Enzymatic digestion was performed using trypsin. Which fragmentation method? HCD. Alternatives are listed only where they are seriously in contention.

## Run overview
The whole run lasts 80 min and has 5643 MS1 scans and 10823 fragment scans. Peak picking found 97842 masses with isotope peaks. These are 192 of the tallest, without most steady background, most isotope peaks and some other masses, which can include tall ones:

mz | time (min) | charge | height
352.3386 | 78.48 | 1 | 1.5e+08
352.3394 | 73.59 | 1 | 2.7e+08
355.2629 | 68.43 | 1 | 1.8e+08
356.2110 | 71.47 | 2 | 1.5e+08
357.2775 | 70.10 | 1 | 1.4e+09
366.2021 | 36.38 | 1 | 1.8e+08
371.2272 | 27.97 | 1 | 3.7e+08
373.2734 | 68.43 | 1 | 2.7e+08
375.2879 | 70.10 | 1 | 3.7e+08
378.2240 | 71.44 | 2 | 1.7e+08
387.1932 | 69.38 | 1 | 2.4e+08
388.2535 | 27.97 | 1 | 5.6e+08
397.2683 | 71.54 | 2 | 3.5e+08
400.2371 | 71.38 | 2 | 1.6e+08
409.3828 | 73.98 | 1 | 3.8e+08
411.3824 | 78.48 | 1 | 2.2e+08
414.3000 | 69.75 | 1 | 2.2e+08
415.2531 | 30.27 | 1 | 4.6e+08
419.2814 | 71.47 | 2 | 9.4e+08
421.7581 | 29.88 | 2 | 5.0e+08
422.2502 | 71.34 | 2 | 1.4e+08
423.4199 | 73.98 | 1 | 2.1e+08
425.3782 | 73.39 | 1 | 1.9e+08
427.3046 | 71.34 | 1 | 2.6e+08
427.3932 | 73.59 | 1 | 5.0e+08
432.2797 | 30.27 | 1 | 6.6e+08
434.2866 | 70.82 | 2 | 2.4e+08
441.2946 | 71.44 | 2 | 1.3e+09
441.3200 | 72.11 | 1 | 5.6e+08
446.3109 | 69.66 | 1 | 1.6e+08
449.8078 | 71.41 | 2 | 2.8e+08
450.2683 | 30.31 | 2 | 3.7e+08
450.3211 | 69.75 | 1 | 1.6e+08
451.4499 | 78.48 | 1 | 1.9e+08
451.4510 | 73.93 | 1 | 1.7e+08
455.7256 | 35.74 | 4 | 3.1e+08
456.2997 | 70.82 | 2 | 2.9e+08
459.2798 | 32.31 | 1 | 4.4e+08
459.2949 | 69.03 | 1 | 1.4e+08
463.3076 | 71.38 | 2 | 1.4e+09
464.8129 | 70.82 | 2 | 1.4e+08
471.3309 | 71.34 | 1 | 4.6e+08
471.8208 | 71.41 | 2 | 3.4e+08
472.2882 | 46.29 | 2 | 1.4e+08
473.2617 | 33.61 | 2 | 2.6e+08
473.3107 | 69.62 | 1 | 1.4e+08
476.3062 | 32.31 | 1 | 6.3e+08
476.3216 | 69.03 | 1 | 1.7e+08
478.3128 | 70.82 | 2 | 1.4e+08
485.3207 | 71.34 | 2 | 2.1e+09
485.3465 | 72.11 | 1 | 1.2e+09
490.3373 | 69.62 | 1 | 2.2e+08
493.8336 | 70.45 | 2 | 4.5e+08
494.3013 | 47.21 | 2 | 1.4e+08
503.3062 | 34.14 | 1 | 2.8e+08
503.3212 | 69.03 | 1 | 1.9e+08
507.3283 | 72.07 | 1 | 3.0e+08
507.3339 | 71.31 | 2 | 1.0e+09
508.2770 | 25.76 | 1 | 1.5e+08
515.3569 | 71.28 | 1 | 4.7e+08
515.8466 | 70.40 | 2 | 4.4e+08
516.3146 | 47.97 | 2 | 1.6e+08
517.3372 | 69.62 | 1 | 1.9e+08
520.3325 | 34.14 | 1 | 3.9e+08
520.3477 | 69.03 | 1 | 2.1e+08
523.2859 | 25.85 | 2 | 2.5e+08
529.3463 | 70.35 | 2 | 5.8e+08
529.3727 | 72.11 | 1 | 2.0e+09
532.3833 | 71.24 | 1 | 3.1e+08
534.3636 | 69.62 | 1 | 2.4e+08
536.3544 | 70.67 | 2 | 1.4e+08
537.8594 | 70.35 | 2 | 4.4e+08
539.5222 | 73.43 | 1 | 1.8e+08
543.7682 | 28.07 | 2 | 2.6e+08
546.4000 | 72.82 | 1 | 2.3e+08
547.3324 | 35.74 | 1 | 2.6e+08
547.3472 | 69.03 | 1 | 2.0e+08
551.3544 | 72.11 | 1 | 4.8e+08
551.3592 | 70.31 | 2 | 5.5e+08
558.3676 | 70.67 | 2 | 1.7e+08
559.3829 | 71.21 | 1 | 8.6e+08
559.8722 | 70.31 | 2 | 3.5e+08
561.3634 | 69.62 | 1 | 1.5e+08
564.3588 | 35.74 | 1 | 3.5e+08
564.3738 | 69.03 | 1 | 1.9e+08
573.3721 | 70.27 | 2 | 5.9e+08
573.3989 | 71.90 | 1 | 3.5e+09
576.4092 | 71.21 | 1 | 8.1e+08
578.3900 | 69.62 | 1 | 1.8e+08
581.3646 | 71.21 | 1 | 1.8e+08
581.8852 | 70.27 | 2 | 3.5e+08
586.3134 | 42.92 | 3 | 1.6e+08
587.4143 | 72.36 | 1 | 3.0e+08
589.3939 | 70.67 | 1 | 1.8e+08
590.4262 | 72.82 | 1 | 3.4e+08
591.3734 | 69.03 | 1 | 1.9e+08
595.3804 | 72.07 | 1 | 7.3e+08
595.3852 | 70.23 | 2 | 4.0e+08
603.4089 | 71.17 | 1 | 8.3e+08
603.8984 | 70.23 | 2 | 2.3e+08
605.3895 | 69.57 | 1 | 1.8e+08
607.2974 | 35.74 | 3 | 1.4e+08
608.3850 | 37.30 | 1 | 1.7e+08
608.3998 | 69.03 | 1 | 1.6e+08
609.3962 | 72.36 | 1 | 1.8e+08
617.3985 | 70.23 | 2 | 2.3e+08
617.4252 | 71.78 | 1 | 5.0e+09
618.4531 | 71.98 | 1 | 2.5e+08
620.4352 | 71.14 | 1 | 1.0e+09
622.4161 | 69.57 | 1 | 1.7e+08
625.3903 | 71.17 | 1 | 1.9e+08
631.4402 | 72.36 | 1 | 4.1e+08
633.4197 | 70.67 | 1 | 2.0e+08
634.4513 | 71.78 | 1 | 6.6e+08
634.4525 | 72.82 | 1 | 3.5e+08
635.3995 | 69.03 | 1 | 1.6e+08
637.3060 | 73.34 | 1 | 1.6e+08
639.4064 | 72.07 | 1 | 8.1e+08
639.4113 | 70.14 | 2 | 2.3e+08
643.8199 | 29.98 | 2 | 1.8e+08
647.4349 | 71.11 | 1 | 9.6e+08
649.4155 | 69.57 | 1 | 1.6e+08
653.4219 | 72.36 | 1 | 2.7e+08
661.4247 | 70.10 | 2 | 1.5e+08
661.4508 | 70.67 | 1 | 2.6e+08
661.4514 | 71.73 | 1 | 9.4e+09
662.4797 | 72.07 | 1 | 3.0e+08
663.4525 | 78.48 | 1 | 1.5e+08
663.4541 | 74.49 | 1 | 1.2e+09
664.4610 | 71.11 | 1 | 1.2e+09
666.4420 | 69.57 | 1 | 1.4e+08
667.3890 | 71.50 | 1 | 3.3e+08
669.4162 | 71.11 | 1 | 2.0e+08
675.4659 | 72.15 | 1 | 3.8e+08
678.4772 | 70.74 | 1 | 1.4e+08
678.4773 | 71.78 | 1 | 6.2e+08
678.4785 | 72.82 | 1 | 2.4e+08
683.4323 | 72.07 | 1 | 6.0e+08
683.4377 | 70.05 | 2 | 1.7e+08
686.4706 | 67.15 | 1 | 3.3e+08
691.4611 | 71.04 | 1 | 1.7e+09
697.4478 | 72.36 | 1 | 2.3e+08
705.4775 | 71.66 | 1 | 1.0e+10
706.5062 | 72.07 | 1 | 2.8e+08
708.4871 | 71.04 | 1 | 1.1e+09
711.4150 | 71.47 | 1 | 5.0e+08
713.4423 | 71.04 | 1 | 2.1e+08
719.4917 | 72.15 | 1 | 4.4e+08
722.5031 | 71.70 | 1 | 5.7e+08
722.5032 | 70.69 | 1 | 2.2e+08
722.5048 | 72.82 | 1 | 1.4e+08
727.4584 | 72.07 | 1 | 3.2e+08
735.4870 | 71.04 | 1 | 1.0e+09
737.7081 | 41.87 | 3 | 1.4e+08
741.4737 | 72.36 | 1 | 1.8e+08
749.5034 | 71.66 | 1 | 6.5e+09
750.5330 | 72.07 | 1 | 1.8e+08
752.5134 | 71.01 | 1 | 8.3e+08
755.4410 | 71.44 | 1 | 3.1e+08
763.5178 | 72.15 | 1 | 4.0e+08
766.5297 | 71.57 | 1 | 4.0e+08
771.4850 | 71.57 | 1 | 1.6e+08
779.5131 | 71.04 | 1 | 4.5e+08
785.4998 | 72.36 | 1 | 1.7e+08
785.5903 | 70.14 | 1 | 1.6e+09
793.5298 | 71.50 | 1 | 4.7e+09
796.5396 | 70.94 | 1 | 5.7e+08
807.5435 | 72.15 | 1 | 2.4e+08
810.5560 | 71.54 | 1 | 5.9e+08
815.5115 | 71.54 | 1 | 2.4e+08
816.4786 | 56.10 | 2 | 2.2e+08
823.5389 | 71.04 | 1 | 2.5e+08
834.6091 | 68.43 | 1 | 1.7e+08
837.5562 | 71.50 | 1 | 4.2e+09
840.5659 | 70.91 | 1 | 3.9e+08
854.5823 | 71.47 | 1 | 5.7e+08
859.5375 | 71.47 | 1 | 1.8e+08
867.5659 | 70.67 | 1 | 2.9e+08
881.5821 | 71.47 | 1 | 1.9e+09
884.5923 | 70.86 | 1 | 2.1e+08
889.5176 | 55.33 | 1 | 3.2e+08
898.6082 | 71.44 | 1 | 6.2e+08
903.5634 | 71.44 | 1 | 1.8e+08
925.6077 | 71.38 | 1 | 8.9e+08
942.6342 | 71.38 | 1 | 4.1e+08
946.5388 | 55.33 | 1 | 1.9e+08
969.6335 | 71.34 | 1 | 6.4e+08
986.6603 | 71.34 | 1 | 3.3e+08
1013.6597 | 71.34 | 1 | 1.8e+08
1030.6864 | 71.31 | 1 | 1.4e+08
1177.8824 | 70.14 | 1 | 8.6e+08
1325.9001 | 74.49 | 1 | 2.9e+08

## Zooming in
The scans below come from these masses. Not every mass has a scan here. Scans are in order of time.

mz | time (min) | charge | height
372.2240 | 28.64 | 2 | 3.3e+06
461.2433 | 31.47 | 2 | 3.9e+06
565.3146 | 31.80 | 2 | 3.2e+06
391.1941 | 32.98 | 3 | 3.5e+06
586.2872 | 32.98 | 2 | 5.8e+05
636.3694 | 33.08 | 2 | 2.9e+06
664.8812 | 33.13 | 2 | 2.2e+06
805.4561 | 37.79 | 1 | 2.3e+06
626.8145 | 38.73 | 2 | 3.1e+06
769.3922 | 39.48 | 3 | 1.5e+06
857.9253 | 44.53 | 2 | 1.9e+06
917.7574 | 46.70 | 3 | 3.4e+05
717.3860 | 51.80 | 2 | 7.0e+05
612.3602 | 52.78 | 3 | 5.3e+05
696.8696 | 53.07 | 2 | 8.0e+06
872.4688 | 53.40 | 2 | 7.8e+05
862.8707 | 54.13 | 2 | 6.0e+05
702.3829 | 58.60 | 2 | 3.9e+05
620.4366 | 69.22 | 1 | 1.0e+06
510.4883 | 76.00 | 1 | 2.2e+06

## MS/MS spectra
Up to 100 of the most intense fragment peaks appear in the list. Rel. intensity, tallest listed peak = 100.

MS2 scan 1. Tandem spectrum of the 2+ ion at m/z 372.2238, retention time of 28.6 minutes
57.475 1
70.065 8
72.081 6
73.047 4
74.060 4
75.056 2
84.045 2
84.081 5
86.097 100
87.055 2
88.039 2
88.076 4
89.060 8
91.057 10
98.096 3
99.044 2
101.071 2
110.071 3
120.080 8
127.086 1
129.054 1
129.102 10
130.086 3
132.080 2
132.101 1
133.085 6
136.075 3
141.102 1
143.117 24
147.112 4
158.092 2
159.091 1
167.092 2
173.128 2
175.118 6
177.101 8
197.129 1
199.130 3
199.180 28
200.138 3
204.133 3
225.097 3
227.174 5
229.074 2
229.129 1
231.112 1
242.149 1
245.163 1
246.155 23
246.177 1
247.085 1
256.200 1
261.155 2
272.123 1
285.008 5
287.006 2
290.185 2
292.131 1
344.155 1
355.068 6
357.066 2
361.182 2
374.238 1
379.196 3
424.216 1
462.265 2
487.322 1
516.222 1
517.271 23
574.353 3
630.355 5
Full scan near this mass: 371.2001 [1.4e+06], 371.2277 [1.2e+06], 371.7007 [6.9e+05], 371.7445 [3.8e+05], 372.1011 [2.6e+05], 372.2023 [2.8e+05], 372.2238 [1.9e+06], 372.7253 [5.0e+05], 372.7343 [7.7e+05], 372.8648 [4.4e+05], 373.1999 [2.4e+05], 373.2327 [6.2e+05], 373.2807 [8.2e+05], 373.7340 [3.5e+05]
Peak identities:
* 72.081 = imm V
* 86.097 = imm L/I
* 88.039 = imm D
* 158.092 = y1-NH3
* 175.118 = y1
* 199.180 = a2
* 227.174 = b2
* 229.129 = y2-NH3
* 246.155 = y2
* 256.200 = a3
* 272.123 = internal-GVD
* 344.155 = y3-NH3
* 361.182 = y3
* 517.271 = y5
* 630.355 = y6
First choice: LLGVDAR
Certainty: 95%
Lower-ranked matches: none in contention

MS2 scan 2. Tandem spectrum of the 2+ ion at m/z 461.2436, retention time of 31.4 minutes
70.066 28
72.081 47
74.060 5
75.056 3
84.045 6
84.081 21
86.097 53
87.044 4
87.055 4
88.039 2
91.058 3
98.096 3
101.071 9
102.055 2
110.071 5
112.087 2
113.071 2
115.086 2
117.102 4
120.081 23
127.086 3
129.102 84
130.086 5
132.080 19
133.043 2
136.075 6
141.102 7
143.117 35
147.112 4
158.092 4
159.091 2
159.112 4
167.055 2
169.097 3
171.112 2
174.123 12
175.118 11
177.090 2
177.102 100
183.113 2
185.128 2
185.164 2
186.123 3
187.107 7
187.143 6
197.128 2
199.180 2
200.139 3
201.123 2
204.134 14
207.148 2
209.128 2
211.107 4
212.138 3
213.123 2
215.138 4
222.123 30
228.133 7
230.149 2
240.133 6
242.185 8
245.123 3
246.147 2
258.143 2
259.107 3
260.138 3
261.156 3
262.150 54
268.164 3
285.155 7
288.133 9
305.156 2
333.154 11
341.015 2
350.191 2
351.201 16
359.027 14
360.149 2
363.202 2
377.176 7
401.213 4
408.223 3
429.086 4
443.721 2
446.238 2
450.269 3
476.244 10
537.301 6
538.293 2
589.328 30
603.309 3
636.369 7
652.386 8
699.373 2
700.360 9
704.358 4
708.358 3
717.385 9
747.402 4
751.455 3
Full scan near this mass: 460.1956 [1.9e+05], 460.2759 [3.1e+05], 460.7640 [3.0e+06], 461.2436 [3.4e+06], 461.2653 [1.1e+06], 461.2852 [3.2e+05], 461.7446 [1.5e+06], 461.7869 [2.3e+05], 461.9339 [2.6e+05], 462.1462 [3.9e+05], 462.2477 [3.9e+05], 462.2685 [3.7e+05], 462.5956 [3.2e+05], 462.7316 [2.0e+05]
Peak identities:
* 72.081 = imm V
* 84.045 = imm Q-NH3
* 86.097 = imm L/I
* 88.039 = imm D
* 101.071 = imm Q
* 112.087 = imm R-NH3
* 120.081 = imm F
* 158.092 = y1-NH3
* 175.118 = y1
* 177.102 = a1
* 245.123 = y2-NH3
* 262.150 = y2
* 305.156 = a2
* 333.154 = b2
* 350.191 = y6-H2O^2
* 360.149 = y3-NH3
* 377.176 = y3
* 446.238 = b3
* 476.244 = y4
* 589.328 = y5
* 699.373 = y6-H2O
* 700.360 = y6-NH3
* 717.385 = y6
First choice: [+57.0215]-FQLVDSR
Certainty: 90%
Lower-ranked matches: none in contention

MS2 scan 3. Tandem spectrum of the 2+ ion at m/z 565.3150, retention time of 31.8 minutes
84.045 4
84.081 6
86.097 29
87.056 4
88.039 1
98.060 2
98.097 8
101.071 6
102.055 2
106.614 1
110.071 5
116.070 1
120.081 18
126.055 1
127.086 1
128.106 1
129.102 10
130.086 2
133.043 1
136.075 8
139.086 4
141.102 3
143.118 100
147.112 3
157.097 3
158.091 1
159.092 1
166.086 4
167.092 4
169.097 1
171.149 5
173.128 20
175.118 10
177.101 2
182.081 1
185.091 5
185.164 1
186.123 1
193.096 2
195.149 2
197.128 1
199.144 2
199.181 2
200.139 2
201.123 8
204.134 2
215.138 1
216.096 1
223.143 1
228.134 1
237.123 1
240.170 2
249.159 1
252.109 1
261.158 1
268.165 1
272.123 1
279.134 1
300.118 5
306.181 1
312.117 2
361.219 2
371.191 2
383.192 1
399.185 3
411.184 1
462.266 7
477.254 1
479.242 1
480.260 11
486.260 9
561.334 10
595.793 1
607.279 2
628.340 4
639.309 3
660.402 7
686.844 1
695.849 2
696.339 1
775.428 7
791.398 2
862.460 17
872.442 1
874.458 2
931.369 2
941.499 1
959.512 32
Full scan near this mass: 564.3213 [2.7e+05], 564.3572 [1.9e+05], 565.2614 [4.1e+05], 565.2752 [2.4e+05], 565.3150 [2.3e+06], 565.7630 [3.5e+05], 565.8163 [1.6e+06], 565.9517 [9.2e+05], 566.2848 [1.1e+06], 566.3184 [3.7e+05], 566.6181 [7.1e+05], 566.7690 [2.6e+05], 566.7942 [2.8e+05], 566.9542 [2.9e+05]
Peak identities:
* 86.097 = imm L/I
* 88.039 = imm D
* 143.118 = a1
* 157.097 = internal-PS-CO
* 158.091 = y1-NH3
* 171.149 = internal-VV-CO
* 173.128 = internal-VT-CO
* 175.118 = y1
* 185.091 = internal-PS
* 199.144 = internal-VV
* 201.123 = internal-VT
* 240.170 = a2
* 268.165 = b2
* 300.118 = internal-PSD
* 361.219 = y3
* 399.185 = internal-PSDV
* 462.266 = y4
* 480.260 = y9^2
* 561.334 = y5
* 660.402 = y6
* 775.428 = y7
* 862.460 = y8
* 941.499 = y9-H2O
* 959.512 = y9
First choice: [+57.0215]-LPSDVVTSVR
Certainty: 85%
Lower-ranked matches: something else (15%)

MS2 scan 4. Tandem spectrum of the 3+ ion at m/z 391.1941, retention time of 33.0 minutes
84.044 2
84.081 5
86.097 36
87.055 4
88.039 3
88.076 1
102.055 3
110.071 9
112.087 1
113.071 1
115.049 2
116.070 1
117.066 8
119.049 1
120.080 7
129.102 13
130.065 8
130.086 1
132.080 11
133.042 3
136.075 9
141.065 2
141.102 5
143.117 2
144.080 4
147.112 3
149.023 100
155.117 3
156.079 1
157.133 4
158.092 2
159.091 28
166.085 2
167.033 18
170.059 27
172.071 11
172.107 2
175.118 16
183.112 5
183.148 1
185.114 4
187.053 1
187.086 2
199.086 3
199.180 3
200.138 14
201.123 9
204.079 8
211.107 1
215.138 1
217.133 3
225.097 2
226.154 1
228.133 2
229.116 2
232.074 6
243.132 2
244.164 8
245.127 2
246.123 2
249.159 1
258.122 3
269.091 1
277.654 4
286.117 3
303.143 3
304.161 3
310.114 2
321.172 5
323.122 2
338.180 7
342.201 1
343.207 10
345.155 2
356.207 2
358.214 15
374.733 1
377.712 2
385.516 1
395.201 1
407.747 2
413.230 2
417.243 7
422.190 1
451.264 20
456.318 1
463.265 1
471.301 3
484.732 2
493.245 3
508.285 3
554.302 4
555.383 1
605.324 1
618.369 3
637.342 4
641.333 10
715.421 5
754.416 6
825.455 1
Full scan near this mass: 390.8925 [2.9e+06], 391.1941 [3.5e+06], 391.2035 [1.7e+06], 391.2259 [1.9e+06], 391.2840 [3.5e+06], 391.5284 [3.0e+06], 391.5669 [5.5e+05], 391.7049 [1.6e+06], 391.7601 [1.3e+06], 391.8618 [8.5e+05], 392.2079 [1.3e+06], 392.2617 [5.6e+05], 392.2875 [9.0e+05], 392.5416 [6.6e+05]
Peak identities:
* 84.044 = imm E-H2O
* 86.097 = imm L/I
* 102.055 = imm E
* 110.071 = imm H
* 112.087 = imm R-NH3
* 133.042 = imm C(cam)
* 158.092 = y1-NH3
* 159.091 = imm W
* 175.118 = y1
* 277.654 = y4^2
* 304.161 = y2
* 321.172 = y5^2
* 338.180 = internal-LSH
* 345.155 = internal-C[+57.0215]AL
* 377.712 = y6^2
* 385.516 = precursor-NH3^3
* 413.230 = y7^2
* 417.243 = y3
* 451.264 = internal-LSHL
* 484.732 = y8-NH3^2
* 493.245 = y8^2
* 554.302 = y4
* 641.333 = y5
* 754.416 = y6
* 825.455 = y7
First choice: WC[+57.0215]ALSHLER
Certainty: 99%
Lower-ranked matches: none in contention

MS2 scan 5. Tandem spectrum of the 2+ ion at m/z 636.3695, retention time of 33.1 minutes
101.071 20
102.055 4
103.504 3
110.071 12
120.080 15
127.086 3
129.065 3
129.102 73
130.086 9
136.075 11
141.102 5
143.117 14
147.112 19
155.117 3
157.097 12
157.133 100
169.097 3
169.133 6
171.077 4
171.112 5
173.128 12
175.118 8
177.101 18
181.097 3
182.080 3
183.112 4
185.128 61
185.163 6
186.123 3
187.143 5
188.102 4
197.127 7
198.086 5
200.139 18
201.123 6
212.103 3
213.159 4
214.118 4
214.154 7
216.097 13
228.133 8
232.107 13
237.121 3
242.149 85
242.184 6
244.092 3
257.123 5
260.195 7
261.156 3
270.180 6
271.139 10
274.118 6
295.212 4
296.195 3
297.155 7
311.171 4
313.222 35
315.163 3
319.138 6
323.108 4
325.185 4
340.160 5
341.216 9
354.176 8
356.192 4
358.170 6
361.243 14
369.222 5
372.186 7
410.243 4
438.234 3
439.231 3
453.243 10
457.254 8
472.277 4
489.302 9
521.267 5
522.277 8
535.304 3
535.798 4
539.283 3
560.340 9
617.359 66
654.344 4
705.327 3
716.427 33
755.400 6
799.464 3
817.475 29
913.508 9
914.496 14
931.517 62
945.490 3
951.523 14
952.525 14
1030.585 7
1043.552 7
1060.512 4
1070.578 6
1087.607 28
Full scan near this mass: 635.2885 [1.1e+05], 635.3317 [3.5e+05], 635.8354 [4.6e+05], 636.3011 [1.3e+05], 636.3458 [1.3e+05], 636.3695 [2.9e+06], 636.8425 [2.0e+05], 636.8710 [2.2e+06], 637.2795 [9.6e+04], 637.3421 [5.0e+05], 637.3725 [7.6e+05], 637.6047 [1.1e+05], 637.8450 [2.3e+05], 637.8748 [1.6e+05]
Peak identities:
* 101.071 = imm Q
* 129.065 = internal-GA
* 129.102 = y1-H2O
* 130.086 = y1-NH3
* 143.117 = internal-LG-CO
* 147.112 = y1
* 157.097 = internal-GV
* 157.133 = a2
* 171.112 = internal-LG
* 173.128 = internal-TV-CO
* 183.112 = internal-TV-H2O
* 185.128 = b2
* 186.123 = internal-VN-CO
* 188.102 = internal-NT-CO
* 198.086 = internal-NT-H2O
* 201.123 = internal-TV
* 214.118 = internal-VN
* 214.154 = a3
* 216.097 = internal-NT
* 228.133 = internal-VGA
* 242.149 = b3
* 242.184 = y2-H2O
* 257.123 = internal-GAQ
* 260.195 = y2
* 270.180 = internal-LGV
* 271.139 = internal-GVN
* 297.155 = internal-VNT-H2O
* 313.222 = a4
* 315.163 = internal-VNT
* 341.216 = b4
* 356.192 = internal-VGAQ
* 358.170 = internal-GAQT
* 361.243 = y3
* 372.186 = internal-GVNT
* 438.234 = b5-NH3
* 457.254 = y9-H2O^2
* 472.277 = y4-NH3
* 489.302 = y4
* 535.304 = y11-H2O^2
* 535.798 = y11-NH3^2
* 539.283 = b6-NH3
* 560.340 = y5
* 617.359 = y6
* 716.427 = y7
* 799.464 = y8-H2O
* 817.475 = y8
* 913.508 = y9-H2O
* 914.496 = y9-NH3
* 931.517 = y9
* 1030.585 = y10
* 1070.578 = y11-NH3
* 1087.607 = y11
First choice: ALGVNTVGAQTLK
Certainty: 99%
Lower-ranked matches: none in contention

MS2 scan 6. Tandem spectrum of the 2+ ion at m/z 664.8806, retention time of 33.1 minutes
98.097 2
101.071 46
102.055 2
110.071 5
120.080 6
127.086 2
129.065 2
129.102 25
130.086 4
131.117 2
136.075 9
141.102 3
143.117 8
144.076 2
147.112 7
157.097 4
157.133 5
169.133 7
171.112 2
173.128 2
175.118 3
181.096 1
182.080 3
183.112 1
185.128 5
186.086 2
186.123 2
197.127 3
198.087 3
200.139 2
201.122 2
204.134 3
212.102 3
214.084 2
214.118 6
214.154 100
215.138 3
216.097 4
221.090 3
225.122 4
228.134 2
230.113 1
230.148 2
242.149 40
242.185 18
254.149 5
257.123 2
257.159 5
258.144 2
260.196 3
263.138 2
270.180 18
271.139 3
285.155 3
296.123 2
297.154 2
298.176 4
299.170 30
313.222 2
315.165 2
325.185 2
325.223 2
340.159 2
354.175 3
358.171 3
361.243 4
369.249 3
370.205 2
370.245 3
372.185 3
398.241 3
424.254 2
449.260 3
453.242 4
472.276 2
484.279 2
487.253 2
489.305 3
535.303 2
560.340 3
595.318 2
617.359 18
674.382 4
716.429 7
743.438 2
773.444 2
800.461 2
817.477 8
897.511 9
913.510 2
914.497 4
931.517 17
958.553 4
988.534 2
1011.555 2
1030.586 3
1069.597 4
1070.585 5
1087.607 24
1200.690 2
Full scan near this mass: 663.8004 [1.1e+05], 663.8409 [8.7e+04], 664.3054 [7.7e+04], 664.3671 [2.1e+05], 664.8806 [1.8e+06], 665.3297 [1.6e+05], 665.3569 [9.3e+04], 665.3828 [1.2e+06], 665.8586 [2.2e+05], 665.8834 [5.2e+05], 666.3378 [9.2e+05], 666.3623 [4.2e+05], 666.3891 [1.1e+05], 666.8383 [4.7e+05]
Relative to scan 5, this peptide measures about 57.02 Da heavier. Shared peaks include that scan's y4, y5, y6, y7, y8, y9, y10 and y11. Moved by the same mass: scan 5's b2 to 242.149, b3 to 299.170, b4 to 398.241.
Peak identities:
* 101.071 = a1
* 129.065 = b1
* 129.102 = y1-H2O
* 130.086 = y1-NH3
* 143.117 = internal-LG-CO
* 147.112 = y1
* 157.097 = internal-GV
* 171.112 = internal-LG
* 173.128 = internal-TV-CO
* 183.112 = internal-TV-H2O
* 186.123 = internal-VN-CO
* 197.127 = internal-TL-H2O
* 198.087 = internal-NT-H2O
* 201.122 = internal-TV
* 212.102 = internal-QT-H2O
* 214.118 = internal-VN
* 214.154 = a2
* 215.138 = internal-TL
* 216.097 = internal-NT
* 228.134 = internal-VGA
* 230.113 = internal-QT
* 242.149 = b2
* 242.185 = y2-H2O
* 257.123 = internal-GAQ
* 258.144 = internal-TVG
* 260.196 = y2
* 270.180 = internal-LGV
* 271.139 = internal-GVN
* 297.154 = internal-VNT-H2O
* 299.170 = b3
* 315.165 = internal-VNT
* 358.171 = internal-GAQT
* 361.243 = y3
* 370.245 = a4
* 372.185 = internal-GVNT
* 398.241 = b4
* 472.276 = y4-NH3
* 489.305 = y4
* 535.303 = y11-H2O^2
* 560.340 = y5
* 595.318 = b6-H2O
* 617.359 = y6
* 716.429 = y7
* 817.477 = y8
* 913.510 = y9-H2O
* 914.497 = y9-NH3
* 931.517 = y9
* 1030.586 = y10
* 1069.597 = y11-H2O
* 1070.585 = y11-NH3
* 1087.607 = y11
* 1200.690 = y12
First choice: [+57.0215]-ALGVNTVGAQTLK
Certainty: 80%
Lower-ranked matches: something else (20%)

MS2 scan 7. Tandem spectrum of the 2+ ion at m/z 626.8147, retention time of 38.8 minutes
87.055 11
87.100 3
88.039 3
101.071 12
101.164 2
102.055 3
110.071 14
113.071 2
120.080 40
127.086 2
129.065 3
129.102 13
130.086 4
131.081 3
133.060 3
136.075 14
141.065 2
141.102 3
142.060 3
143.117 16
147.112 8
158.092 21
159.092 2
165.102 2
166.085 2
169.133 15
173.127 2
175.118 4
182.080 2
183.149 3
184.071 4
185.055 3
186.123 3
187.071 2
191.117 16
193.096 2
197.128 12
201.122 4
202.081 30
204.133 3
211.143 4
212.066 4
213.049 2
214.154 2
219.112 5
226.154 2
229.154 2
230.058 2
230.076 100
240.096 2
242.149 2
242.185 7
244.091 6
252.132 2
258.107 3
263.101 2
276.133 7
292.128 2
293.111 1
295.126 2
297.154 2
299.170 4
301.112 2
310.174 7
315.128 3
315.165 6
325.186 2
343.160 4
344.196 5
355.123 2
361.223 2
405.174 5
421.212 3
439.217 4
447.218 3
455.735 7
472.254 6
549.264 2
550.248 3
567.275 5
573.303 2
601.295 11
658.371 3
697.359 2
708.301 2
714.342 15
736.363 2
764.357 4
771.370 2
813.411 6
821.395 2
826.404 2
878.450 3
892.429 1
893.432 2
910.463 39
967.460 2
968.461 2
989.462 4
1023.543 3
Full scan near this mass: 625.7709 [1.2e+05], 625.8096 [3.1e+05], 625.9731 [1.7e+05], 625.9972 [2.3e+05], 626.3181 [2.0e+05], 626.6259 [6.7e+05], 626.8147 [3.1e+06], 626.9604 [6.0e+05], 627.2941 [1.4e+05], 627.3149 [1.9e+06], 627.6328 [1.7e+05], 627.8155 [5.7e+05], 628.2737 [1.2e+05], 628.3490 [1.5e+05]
Peak identities:
* 87.055 = a1
* 88.039 = imm D
* 101.071 = imm Q
* 102.055 = imm E
* 120.080 = imm F
* 129.102 = y1-H2O
* 130.086 = y1-NH3
* 136.075 = imm Y
* 147.112 = y1
* 169.133 = internal-PV-CO
* 183.149 = internal-IP-CO
* 197.128 = internal-PV
* 202.081 = a2
* 211.143 = internal-IP
* 212.066 = b2-H2O
* 230.076 = b2
* 240.096 = internal-QE-H2O
* 258.107 = internal-QE
* 276.133 = internal-FQ
* 293.111 = internal-EY
* 310.174 = y2
* 315.165 = a3
* 343.160 = b3
* 344.196 = internal-PVF
* 405.174 = internal-FQE
* 439.217 = y3
* 447.218 = y7-NH3^2
* 455.735 = y7^2
* 472.254 = internal-PVFQ
* 549.264 = y4-H2O
* 550.248 = y4-NH3
* 567.275 = y4
* 601.295 = internal-PVFQE
* 714.342 = y5
* 764.357 = internal-PVFQEY
* 813.411 = y6
* 893.432 = y7-NH3
* 910.463 = y7
* 1023.543 = y8
First choice: [+57.0215]-GDIPVFQEYK
Certainty: 60%
Lower-ranked matches: GD[+57.0215]IPVFQEYK (10%); something else (30%)

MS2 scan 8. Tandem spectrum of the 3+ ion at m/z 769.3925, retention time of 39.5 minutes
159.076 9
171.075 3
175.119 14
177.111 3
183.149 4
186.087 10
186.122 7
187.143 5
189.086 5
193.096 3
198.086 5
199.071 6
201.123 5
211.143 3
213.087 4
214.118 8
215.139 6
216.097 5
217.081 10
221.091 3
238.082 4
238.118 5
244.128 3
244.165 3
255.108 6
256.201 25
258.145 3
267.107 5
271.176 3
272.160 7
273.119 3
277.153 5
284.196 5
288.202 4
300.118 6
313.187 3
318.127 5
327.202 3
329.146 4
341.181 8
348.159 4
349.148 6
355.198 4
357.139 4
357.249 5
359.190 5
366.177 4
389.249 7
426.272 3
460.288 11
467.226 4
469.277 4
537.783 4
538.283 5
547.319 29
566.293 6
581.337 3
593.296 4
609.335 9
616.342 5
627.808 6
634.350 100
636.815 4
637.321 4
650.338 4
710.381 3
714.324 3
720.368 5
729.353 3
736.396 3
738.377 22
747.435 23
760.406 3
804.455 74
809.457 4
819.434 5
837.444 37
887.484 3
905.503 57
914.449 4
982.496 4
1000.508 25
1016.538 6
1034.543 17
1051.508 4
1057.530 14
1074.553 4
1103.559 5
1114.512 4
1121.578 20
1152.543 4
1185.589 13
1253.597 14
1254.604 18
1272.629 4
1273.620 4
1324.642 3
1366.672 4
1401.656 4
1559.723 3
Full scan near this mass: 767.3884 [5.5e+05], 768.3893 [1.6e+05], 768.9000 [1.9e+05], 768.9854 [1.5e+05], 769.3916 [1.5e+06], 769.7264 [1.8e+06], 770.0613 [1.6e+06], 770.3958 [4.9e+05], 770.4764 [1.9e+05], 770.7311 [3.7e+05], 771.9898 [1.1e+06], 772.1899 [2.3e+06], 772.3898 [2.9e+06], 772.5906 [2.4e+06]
Peak identities:
* 159.076 = b2
* 175.119 = y1
* 186.087 = internal-GQ
* 186.122 = y3-H2O^2
* 187.143 = internal-TL-CO
* 189.086 = internal-SE-CO
* 193.096 = internal-YG-CO
* 198.086 = internal-QS-H2O
* 199.071 = internal-SE-H2O
* 201.123 = internal-LS
* 215.139 = internal-TL
* 216.097 = internal-QS
* 217.081 = internal-SE
* 221.091 = internal-YG
* 244.165 = a3
* 255.108 = internal-GQS-H2O
* 258.145 = internal-GLS
* 267.107 = internal-HE
* 271.176 = y2-NH3
* 272.160 = b3
* 273.119 = internal-GQS
* 288.202 = y2
* 300.118 = internal-SET-H2O
* 318.127 = internal-SET
* 341.181 = b4-H2O
* 349.148 = internal-YGQ
* 359.190 = b4
* 366.177 = internal-HEV
* 389.249 = y3
* 460.288 = y4
* 467.226 = internal-SIHE
* 547.319 = y5
* 581.337 = a6
* 593.296 = b11^2
* 609.335 = b6
* 616.342 = y6-H2O
* 627.808 = b12-H2O^2
* 634.350 = y6
* 636.815 = b12^2
* 637.321 = b12^2 M+1
* 710.381 = a7
* 720.368 = b7-H2O
* 738.377 = b7
* 747.435 = y7
* 804.455 = y8
* 819.434 = b8-H2O
* 837.444 = b8
* 887.484 = y9-H2O
* 905.503 = y9
* 982.496 = b9-H2O
* 1000.508 = b9
* 1016.538 = y10-H2O
* 1034.543 = y10
* 1057.530 = b10
* 1074.553 = y20^2
* 1103.559 = y11-H2O
* 1121.578 = y11
* 1185.589 = b11
* 1254.604 = b12-H2O
* 1272.629 = b12
* 1401.656 = b13
* 1559.723 = b15
First choice: TGLSIHEVYGQSETGISSATLR
Certainty: 99%
Lower-ranked matches: none in contention

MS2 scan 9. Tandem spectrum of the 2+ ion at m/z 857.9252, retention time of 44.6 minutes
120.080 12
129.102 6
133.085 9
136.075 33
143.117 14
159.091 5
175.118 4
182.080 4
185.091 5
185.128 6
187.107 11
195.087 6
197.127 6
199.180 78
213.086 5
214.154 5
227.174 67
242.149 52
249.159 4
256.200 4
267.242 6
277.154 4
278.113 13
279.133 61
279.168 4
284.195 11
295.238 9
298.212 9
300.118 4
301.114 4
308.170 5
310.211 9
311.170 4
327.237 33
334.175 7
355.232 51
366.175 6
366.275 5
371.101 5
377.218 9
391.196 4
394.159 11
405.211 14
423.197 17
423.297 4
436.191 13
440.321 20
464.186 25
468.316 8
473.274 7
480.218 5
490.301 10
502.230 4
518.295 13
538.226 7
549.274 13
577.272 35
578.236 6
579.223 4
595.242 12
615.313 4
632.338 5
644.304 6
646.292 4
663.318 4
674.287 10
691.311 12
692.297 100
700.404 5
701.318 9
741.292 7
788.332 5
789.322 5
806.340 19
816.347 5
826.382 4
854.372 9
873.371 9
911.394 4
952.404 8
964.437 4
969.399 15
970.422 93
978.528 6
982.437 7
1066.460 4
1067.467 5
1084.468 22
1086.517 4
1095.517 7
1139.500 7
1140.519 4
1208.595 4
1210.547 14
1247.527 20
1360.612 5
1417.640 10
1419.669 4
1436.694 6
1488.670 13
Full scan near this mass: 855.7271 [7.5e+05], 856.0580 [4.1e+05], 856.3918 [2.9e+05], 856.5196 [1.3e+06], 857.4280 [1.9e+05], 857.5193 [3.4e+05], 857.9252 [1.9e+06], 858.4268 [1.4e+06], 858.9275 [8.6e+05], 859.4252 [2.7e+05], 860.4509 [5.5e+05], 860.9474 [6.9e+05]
Peak identities:
* 136.075 = imm Y
* 182.080 = y1
* 185.091 = internal-DP-CO
* 185.128 = internal-LA
* 195.087 = internal-GH
* 199.180 = a2
* 213.086 = internal-DP
* 227.174 = b2
* 242.149 = internal-LAG
* 249.159 = internal-LY-CO
* 277.154 = internal-LY
* 278.113 = internal-YN
* 279.133 = y2
* 298.212 = b3
* 308.170 = internal-GHI
* 327.237 = a4
* 334.175 = internal-GLY
* 355.232 = b4
* 366.175 = internal-HID
* 391.196 = internal-LYN
* 394.159 = y3
* 405.211 = internal-AGLY
* 423.197 = internal-DGHI
* 440.321 = a5
* 464.186 = internal-PGDGH
* 468.316 = b5
* 577.272 = internal-PGDGHI
* 644.304 = y5
* 701.318 = y6
* 816.347 = y7
* 873.371 = y8
* 952.404 = y9-H2O
* 970.422 = y9
* 1066.460 = y10-H2O
* 1067.467 = y10-H2O M+1
* 1084.468 = y10
* 1208.595 = b12
* 1247.527 = y11
* 1360.612 = y12
* 1417.640 = y13
* 1488.670 = y14
First choice: ILAGLYNPGDGHIDPY
Certainty: 99%
Lower-ranked matches: none in contention

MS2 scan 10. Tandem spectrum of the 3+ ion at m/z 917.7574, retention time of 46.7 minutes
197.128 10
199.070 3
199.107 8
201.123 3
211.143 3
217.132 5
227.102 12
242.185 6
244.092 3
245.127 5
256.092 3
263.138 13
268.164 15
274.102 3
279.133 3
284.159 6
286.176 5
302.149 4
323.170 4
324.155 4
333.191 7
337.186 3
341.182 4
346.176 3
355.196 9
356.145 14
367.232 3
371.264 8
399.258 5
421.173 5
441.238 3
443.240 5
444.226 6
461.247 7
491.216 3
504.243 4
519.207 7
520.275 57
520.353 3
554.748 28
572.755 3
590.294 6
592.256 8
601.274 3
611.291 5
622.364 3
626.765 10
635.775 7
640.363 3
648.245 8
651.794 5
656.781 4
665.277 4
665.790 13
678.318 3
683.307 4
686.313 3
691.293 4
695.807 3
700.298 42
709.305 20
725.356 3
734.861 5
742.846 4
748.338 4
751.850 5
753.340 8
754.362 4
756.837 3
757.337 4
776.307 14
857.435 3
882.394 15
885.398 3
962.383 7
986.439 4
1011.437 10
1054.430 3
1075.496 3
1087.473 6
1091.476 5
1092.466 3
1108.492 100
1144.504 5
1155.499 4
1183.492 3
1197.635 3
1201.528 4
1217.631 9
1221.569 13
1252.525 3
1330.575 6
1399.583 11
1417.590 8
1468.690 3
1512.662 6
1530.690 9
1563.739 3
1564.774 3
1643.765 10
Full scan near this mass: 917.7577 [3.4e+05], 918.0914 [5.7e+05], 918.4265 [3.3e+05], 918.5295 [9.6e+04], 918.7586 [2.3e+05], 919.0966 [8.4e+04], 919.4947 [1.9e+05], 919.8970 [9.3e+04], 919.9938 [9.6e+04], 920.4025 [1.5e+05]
Peak identities:
* 199.107 = internal-PT
* 201.123 = internal-SL
* 211.143 = internal-LP
* 217.132 = a2
* 227.102 = internal-PE
* 244.092 = internal-GGE
* 245.127 = b2
* 256.092 = internal-GES-H2O
* 274.102 = internal-GES
* 333.191 = y2
* 346.176 = b3
* 356.145 = internal-PEE
* 421.173 = internal-YEQ
* 443.240 = y3-H2O
* 444.226 = y3-NH3
* 461.247 = y3
* 519.207 = internal-PEEY
* 554.748 = y8^2
* 572.755 = b10^2
* 590.294 = y4
* 592.256 = b11-H2O^2
* 601.274 = b11^2
* 611.291 = y9^2
* 648.245 = internal-PEEYE
* 656.781 = b12-H2O^2
* 665.790 = b12^2
* 700.298 = b13-H2O^2
* 709.305 = b13^2
* 725.356 = b6
* 756.837 = b14-H2O^2
* 757.337 = b14-H2O^2 M+1
* 776.307 = internal-PEEYEQ
* 882.394 = y6
* 885.398 = b7
* 986.439 = b8
* 1011.437 = y7
* 1087.473 = b9
* 1091.476 = y8-NH3
* 1108.492 = y8
* 1144.504 = b10
* 1201.528 = b11
* 1221.569 = y9
* 1330.575 = b12
* 1399.583 = b13-H2O
* 1417.590 = b13
* 1512.662 = b14-H2O
* 1530.690 = b14
* 1643.765 = b15
First choice: FPTLEHC[+57.0215]TTGGESLLPEEYEQWK
Certainty: 99%
Lower-ranked matches: none in contention

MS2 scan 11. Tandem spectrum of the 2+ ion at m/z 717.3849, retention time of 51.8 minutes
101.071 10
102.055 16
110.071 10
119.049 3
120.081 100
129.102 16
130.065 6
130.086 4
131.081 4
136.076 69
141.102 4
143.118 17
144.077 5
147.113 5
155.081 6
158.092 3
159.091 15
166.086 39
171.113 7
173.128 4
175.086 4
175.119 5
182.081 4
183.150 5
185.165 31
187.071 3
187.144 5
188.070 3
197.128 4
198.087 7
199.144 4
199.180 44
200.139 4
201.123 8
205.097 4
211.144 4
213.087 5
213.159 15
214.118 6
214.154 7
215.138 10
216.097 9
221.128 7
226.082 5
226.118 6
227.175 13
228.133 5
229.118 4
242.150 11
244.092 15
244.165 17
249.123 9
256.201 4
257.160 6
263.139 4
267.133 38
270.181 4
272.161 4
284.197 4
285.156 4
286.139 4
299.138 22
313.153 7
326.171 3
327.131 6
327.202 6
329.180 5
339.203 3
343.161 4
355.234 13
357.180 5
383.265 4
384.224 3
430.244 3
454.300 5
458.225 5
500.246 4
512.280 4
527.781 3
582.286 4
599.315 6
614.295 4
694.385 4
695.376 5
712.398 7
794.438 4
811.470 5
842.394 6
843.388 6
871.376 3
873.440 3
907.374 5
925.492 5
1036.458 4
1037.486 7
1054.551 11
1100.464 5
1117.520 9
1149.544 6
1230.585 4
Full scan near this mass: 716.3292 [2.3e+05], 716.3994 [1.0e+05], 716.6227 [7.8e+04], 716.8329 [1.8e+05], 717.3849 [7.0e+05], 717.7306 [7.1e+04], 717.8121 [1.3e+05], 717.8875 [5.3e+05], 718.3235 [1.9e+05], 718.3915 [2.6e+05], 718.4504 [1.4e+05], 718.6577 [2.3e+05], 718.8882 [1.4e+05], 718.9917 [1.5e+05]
Peak identities:
* 101.071 = imm Q
* 102.055 = imm E
* 120.081 = imm F
* 166.086 = y1
* 185.165 = a2
* 213.159 = b2
* 249.123 = y2-H2O
* 267.133 = y2
* 270.181 = b3
* 285.156 = internal-IGN
* 327.202 = internal-LVN
* 329.180 = internal-QSL
* 343.161 = internal-VNE
* 384.224 = b4
* 458.225 = internal-NELT
* 512.280 = b5
* 582.286 = b6-NH3
* 599.315 = b6
* 694.385 = b7-H2O
* 695.376 = b7-NH3
* 712.398 = b7
* 794.438 = b8-NH3
* 811.470 = b8
* 1054.551 = b10
First choice: VIGNQSLVNELTF
Certainty: 99%
Lower-ranked matches: none in contention

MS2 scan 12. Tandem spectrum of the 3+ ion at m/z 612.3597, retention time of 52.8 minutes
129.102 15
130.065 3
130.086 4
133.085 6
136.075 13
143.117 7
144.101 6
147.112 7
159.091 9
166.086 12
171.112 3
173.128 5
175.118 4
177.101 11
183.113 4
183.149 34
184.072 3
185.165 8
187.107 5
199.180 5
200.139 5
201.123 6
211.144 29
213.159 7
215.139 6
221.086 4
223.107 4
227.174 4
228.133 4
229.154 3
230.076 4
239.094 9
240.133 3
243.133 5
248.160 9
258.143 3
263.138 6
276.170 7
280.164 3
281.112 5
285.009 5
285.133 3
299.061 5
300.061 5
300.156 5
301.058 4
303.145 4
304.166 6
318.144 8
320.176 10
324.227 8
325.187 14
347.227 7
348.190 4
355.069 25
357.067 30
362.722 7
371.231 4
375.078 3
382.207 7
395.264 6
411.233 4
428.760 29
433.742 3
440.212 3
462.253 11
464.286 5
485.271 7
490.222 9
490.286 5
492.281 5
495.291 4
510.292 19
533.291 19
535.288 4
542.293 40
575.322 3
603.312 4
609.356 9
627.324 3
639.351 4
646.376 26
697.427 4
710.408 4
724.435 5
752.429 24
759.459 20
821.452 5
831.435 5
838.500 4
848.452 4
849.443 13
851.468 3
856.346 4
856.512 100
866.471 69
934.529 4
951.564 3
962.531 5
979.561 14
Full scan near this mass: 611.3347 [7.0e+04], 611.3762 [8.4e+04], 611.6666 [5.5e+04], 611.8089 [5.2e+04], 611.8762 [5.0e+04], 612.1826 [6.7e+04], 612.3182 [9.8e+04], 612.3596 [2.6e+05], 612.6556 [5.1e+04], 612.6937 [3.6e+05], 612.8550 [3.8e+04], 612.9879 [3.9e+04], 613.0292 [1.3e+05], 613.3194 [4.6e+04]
Peak identities:
* 129.102 = y1-H2O
* 130.086 = y1-NH3
* 143.117 = internal-GL-CO
* 147.112 = y1
* 171.112 = internal-GL
* 173.128 = internal-VT-CO
* 183.113 = internal-VT-H2O
* 183.149 = internal-PL-CO
* 199.180 = internal-LL-CO
* 200.139 = internal-LN-CO
* 201.123 = internal-VT
* 211.144 = internal-PL
* 227.174 = internal-LL
* 228.133 = internal-LN
* 240.133 = b2-H2O
* 248.160 = y2
* 258.143 = b2
* 263.138 = b6-NH3^2
* 300.156 = internal-LAD
* 320.176 = b7^2
* 324.227 = internal-IPL
* 325.187 = internal-PLN
* 347.227 = y3
* 371.231 = y7-H2O^2
* 382.207 = internal-GPLN
* 395.264 = internal-PLLA
* 428.760 = y8^2
* 433.742 = b9^2
* 462.253 = y4
* 485.271 = b5
* 490.286 = b10^2
* 510.292 = internal-PLLAD
* 533.291 = y5
* 542.293 = b6
* 609.356 = internal-PLLADV
* 639.351 = b7
* 646.376 = y6
* 724.435 = a8
* 752.429 = b8
* 759.459 = y7
* 838.500 = y8-H2O
* 849.443 = b9-NH3
* 856.512 = y8
* 866.471 = b9
* 951.564 = a10
* 962.531 = b10-NH3
* 979.561 = b10
First choice: KEGGLGPLNIPLLADVTK
Certainty: 99%
Lower-ranked matches: none in contention

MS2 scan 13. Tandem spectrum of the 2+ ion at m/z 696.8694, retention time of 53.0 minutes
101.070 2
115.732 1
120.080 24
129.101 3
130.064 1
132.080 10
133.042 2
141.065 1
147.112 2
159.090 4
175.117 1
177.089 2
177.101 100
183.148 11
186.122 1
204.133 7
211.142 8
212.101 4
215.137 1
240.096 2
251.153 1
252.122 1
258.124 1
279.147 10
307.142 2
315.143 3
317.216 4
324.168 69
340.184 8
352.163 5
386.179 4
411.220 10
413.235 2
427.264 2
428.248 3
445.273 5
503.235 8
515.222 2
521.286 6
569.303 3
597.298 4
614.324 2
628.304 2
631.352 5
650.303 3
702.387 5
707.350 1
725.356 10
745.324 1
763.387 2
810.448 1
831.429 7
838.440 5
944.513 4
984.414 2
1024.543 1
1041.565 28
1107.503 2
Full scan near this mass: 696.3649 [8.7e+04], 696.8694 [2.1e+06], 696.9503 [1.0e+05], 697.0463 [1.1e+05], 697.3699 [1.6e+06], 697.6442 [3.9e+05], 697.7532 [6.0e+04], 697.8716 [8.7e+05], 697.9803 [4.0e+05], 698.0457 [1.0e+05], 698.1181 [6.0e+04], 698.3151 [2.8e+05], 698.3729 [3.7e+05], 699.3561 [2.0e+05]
Peak identities:
* 101.070 = imm Q
* 120.080 = imm F
* 129.101 = y1-H2O
* 147.112 = y1
* 159.090 = imm W
* 177.101 = a1
* 183.148 = internal-PL-CO
* 186.122 = y2-H2O
* 204.133 = y2
* 211.142 = internal-PL
* 315.143 = internal-WQ
* 317.216 = y3
* 324.168 = a2
* 340.184 = internal-PLE
* 352.163 = b2
* 386.179 = internal-AWQ
* 411.220 = internal-PLEA
* 427.264 = y4-H2O
* 428.248 = y4-NH3
* 445.273 = y4
* 515.222 = internal-EAWQ
* 521.286 = y9^2
* 597.298 = internal-PLEAW
* 614.324 = y5-NH3
* 631.352 = y5
* 702.387 = y6
* 725.356 = internal-PLEAWQ
* 831.429 = y7
* 944.513 = y8
* 1024.543 = y9-NH3
* 1041.565 = y9
First choice: [+57.0215]-FFPLEAWQIGK
Certainty: 70%
Lower-ranked matches: something else (30%)

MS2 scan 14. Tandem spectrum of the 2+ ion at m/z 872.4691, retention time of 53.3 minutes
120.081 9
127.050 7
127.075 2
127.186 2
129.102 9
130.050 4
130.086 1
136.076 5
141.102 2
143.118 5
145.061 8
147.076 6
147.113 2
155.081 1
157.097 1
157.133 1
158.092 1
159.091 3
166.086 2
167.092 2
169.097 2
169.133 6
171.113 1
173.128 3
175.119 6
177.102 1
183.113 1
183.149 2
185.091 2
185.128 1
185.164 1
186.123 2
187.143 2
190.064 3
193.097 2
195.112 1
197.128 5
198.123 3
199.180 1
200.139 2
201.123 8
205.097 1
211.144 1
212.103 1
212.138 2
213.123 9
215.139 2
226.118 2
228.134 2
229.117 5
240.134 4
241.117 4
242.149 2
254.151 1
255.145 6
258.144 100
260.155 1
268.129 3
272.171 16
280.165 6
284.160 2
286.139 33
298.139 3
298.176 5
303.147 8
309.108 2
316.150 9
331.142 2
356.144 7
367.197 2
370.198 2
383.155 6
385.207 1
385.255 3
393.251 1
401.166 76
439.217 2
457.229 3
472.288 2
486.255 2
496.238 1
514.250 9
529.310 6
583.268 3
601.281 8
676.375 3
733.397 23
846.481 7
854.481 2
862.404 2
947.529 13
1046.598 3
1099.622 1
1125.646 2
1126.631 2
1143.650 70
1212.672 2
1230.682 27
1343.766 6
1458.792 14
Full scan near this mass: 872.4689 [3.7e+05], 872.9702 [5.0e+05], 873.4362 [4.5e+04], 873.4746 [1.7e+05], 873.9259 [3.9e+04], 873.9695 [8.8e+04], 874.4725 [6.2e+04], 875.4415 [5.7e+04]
Peak identities:
* 120.081 = imm F
* 143.118 = internal-IG-CO
* 145.061 = a1
* 157.097 = internal-SP-CO
* 158.092 = y1-NH3
* 169.133 = internal-PV-CO
* 171.113 = internal-IG
* 173.128 = internal-LS-CO
* 175.119 = y1
* 177.102 = internal-GF-CO
* 183.113 = internal-LS-H2O
* 183.149 = internal-IP-CO
* 185.091 = internal-SP
* 187.143 = internal-TI-CO
* 197.128 = internal-PV
* 201.123 = internal-LS
* 205.097 = internal-GF
* 211.144 = internal-IP
* 215.139 = internal-TI
* 229.117 = internal-ID
* 255.145 = y2-NH3
* 258.144 = a2
* 268.129 = b2-H2O
* 272.171 = y2
* 280.165 = internal-LSP-H2O
* 284.160 = internal-SPV
* 286.139 = b2
* 298.139 = internal-DLS-H2O
* 298.176 = internal-LSP
* 316.150 = internal-DLS
* 383.155 = b3-H2O
* 385.207 = internal-SPVT
* 385.255 = y3
* 401.166 = b3
* 472.288 = y4
* 486.255 = a4
* 496.238 = b4-H2O
* 514.250 = b4
* 529.310 = y5
* 583.268 = b5-H2O
* 601.281 = b5
* 676.375 = y6
* 733.397 = y7
* 846.481 = y8
* 947.529 = y9
* 1046.598 = y10
* 1125.646 = y11-H2O
* 1126.631 = y11-NH3
* 1143.650 = y11
* 1212.672 = y12-H2O
* 1230.682 = y12
* 1343.766 = y13
* 1458.792 = y14
First choice: [+57.0215]-DIDLSPVTIGFGSIPR
Certainty: 60%
Lower-ranked matches: D[+57.0215]IDLSPVTIGFGSIPR (10%); something else (30%)

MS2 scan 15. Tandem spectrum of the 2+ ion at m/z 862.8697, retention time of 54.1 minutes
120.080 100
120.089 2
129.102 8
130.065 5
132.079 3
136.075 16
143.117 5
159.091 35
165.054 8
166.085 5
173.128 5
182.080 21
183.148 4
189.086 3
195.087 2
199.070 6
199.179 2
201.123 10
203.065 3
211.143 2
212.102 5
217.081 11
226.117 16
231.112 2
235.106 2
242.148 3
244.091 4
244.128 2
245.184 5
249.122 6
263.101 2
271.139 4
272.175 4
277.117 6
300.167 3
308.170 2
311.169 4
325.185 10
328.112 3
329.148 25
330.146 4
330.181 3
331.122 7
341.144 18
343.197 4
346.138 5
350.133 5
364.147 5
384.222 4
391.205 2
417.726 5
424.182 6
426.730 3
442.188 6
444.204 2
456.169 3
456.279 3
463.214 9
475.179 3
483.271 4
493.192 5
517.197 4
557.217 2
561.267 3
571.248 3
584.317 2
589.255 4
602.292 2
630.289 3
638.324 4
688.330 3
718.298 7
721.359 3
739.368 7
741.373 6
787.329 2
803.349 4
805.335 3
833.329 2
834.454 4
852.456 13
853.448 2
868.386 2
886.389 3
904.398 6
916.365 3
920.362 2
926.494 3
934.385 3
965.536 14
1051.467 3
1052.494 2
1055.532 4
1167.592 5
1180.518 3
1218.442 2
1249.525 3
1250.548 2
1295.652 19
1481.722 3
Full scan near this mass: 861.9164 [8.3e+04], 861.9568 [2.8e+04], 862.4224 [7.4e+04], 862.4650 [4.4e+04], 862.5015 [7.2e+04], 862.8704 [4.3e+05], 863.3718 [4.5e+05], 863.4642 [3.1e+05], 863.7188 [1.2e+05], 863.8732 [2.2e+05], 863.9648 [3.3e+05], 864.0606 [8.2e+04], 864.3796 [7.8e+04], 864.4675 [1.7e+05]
Peak identities:
* 120.080 = imm F
* 136.075 = imm Y
* 173.128 = a2
* 182.080 = y1
* 201.123 = b2
* 329.148 = y2
* 330.181 = b3-H2O
* 341.144 = internal-DPQ
* 346.138 = internal-DTF-H2O
* 350.133 = internal-SFD
* 364.147 = internal-DTF
* 442.188 = internal-PQDT
* 456.169 = internal-DPQD
* 463.214 = b4
* 493.192 = internal-DTFE
* 589.255 = internal-PQDTF
* 688.330 = b6
* 718.298 = internal-PQDTFE
* 803.349 = b7
* 886.389 = b8-H2O
* 904.398 = b8
* 1051.467 = b9
* 1180.518 = b10
* 1249.525 = b11-H2O
First choice: ISFDPQDTFESEFY
Certainty: 99%
Lower-ranked matches: none in contention

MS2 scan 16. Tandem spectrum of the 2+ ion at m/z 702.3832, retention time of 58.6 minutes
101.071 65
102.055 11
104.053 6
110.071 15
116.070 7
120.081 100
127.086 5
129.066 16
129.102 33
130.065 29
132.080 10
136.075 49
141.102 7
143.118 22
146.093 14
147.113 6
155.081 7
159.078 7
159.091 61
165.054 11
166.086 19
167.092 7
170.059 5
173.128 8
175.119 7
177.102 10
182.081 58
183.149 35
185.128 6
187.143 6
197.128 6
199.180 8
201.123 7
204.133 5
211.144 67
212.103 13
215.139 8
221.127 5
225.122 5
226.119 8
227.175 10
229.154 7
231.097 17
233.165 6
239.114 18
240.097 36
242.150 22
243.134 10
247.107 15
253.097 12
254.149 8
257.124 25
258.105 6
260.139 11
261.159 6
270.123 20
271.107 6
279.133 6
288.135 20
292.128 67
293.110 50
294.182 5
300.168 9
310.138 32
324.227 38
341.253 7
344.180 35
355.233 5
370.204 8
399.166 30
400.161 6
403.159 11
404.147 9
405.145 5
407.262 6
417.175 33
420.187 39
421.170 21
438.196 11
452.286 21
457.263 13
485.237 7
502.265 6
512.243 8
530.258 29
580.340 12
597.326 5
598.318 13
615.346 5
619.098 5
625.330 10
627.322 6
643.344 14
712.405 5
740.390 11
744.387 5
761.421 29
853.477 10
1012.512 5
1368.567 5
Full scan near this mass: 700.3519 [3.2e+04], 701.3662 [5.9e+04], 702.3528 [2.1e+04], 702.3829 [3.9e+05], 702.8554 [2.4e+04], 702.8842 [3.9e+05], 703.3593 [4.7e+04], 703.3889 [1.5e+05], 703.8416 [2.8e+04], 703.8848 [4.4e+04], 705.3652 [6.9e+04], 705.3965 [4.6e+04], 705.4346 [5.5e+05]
Peak identities:
* 101.071 = imm Q
* 102.055 = imm E
* 136.075 = imm Y
* 159.091 = imm W
* 182.081 = y1
* 260.139 = a2
* 270.123 = b2-H2O
* 288.135 = b2
* 292.128 = y2-H2O
* 293.110 = y2-NH3
* 310.138 = y2
* 324.227 = internal-LLP
* 344.180 = internal-TEL
* 355.233 = internal-LIQ
* 370.204 = internal-IQQ
* 399.166 = b3-H2O
* 417.175 = b3
* 420.187 = y3-H2O
* 421.170 = y3-NH3
* 438.196 = y3
* 452.286 = internal-PLIQ
* 457.263 = internal-TELL
* 502.265 = a4
* 512.243 = b4-H2O
* 530.258 = b4
* 580.340 = internal-PLIQQ
* 615.346 = a5
* 625.330 = b5-H2O
* 643.344 = b5
* 740.390 = b6
* 744.387 = y6-NH3
* 761.421 = y6
* 853.477 = b7
First choice: WTELLPLIQQY
Certainty: 99%
Lower-ranked matches: none in contention

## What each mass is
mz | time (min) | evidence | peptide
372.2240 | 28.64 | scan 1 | LLGVDAR
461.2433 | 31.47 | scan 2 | [+57.0215]-FQLVDSR
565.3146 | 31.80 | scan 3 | [+57.0215]-LPSDVVTSVR
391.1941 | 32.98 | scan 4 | WC[+57.0215]ALSHLER
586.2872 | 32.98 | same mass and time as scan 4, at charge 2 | WC[+57.0215]ALSHLER
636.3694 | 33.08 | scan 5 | ALGVNTVGAQTLK
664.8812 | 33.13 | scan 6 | [+57.0215]-ALGVNTVGAQTLK (uncertain)
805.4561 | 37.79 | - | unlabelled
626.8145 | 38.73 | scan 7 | [+57.0215]-GDIPVFQEYK (uncertain)
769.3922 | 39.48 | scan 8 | TGLSIHEVYGQSETGISSATLR
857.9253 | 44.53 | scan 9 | ILAGLYNPGDGHIDPY
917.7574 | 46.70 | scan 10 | FPTLEHC[+57.0215]TTGGESLLPEEYEQWK
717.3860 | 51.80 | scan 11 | VIGNQSLVNELTF
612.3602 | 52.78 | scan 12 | KEGGLGPLNIPLLADVTK
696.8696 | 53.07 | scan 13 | [+57.0215]-FFPLEAWQIGK (uncertain)
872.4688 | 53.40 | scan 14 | [+57.0215]-DIDLSPVTIGFGSIPR (uncertain)
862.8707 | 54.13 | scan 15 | ISFDPQDTFESEFY
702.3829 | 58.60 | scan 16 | WTELLPLIQQY
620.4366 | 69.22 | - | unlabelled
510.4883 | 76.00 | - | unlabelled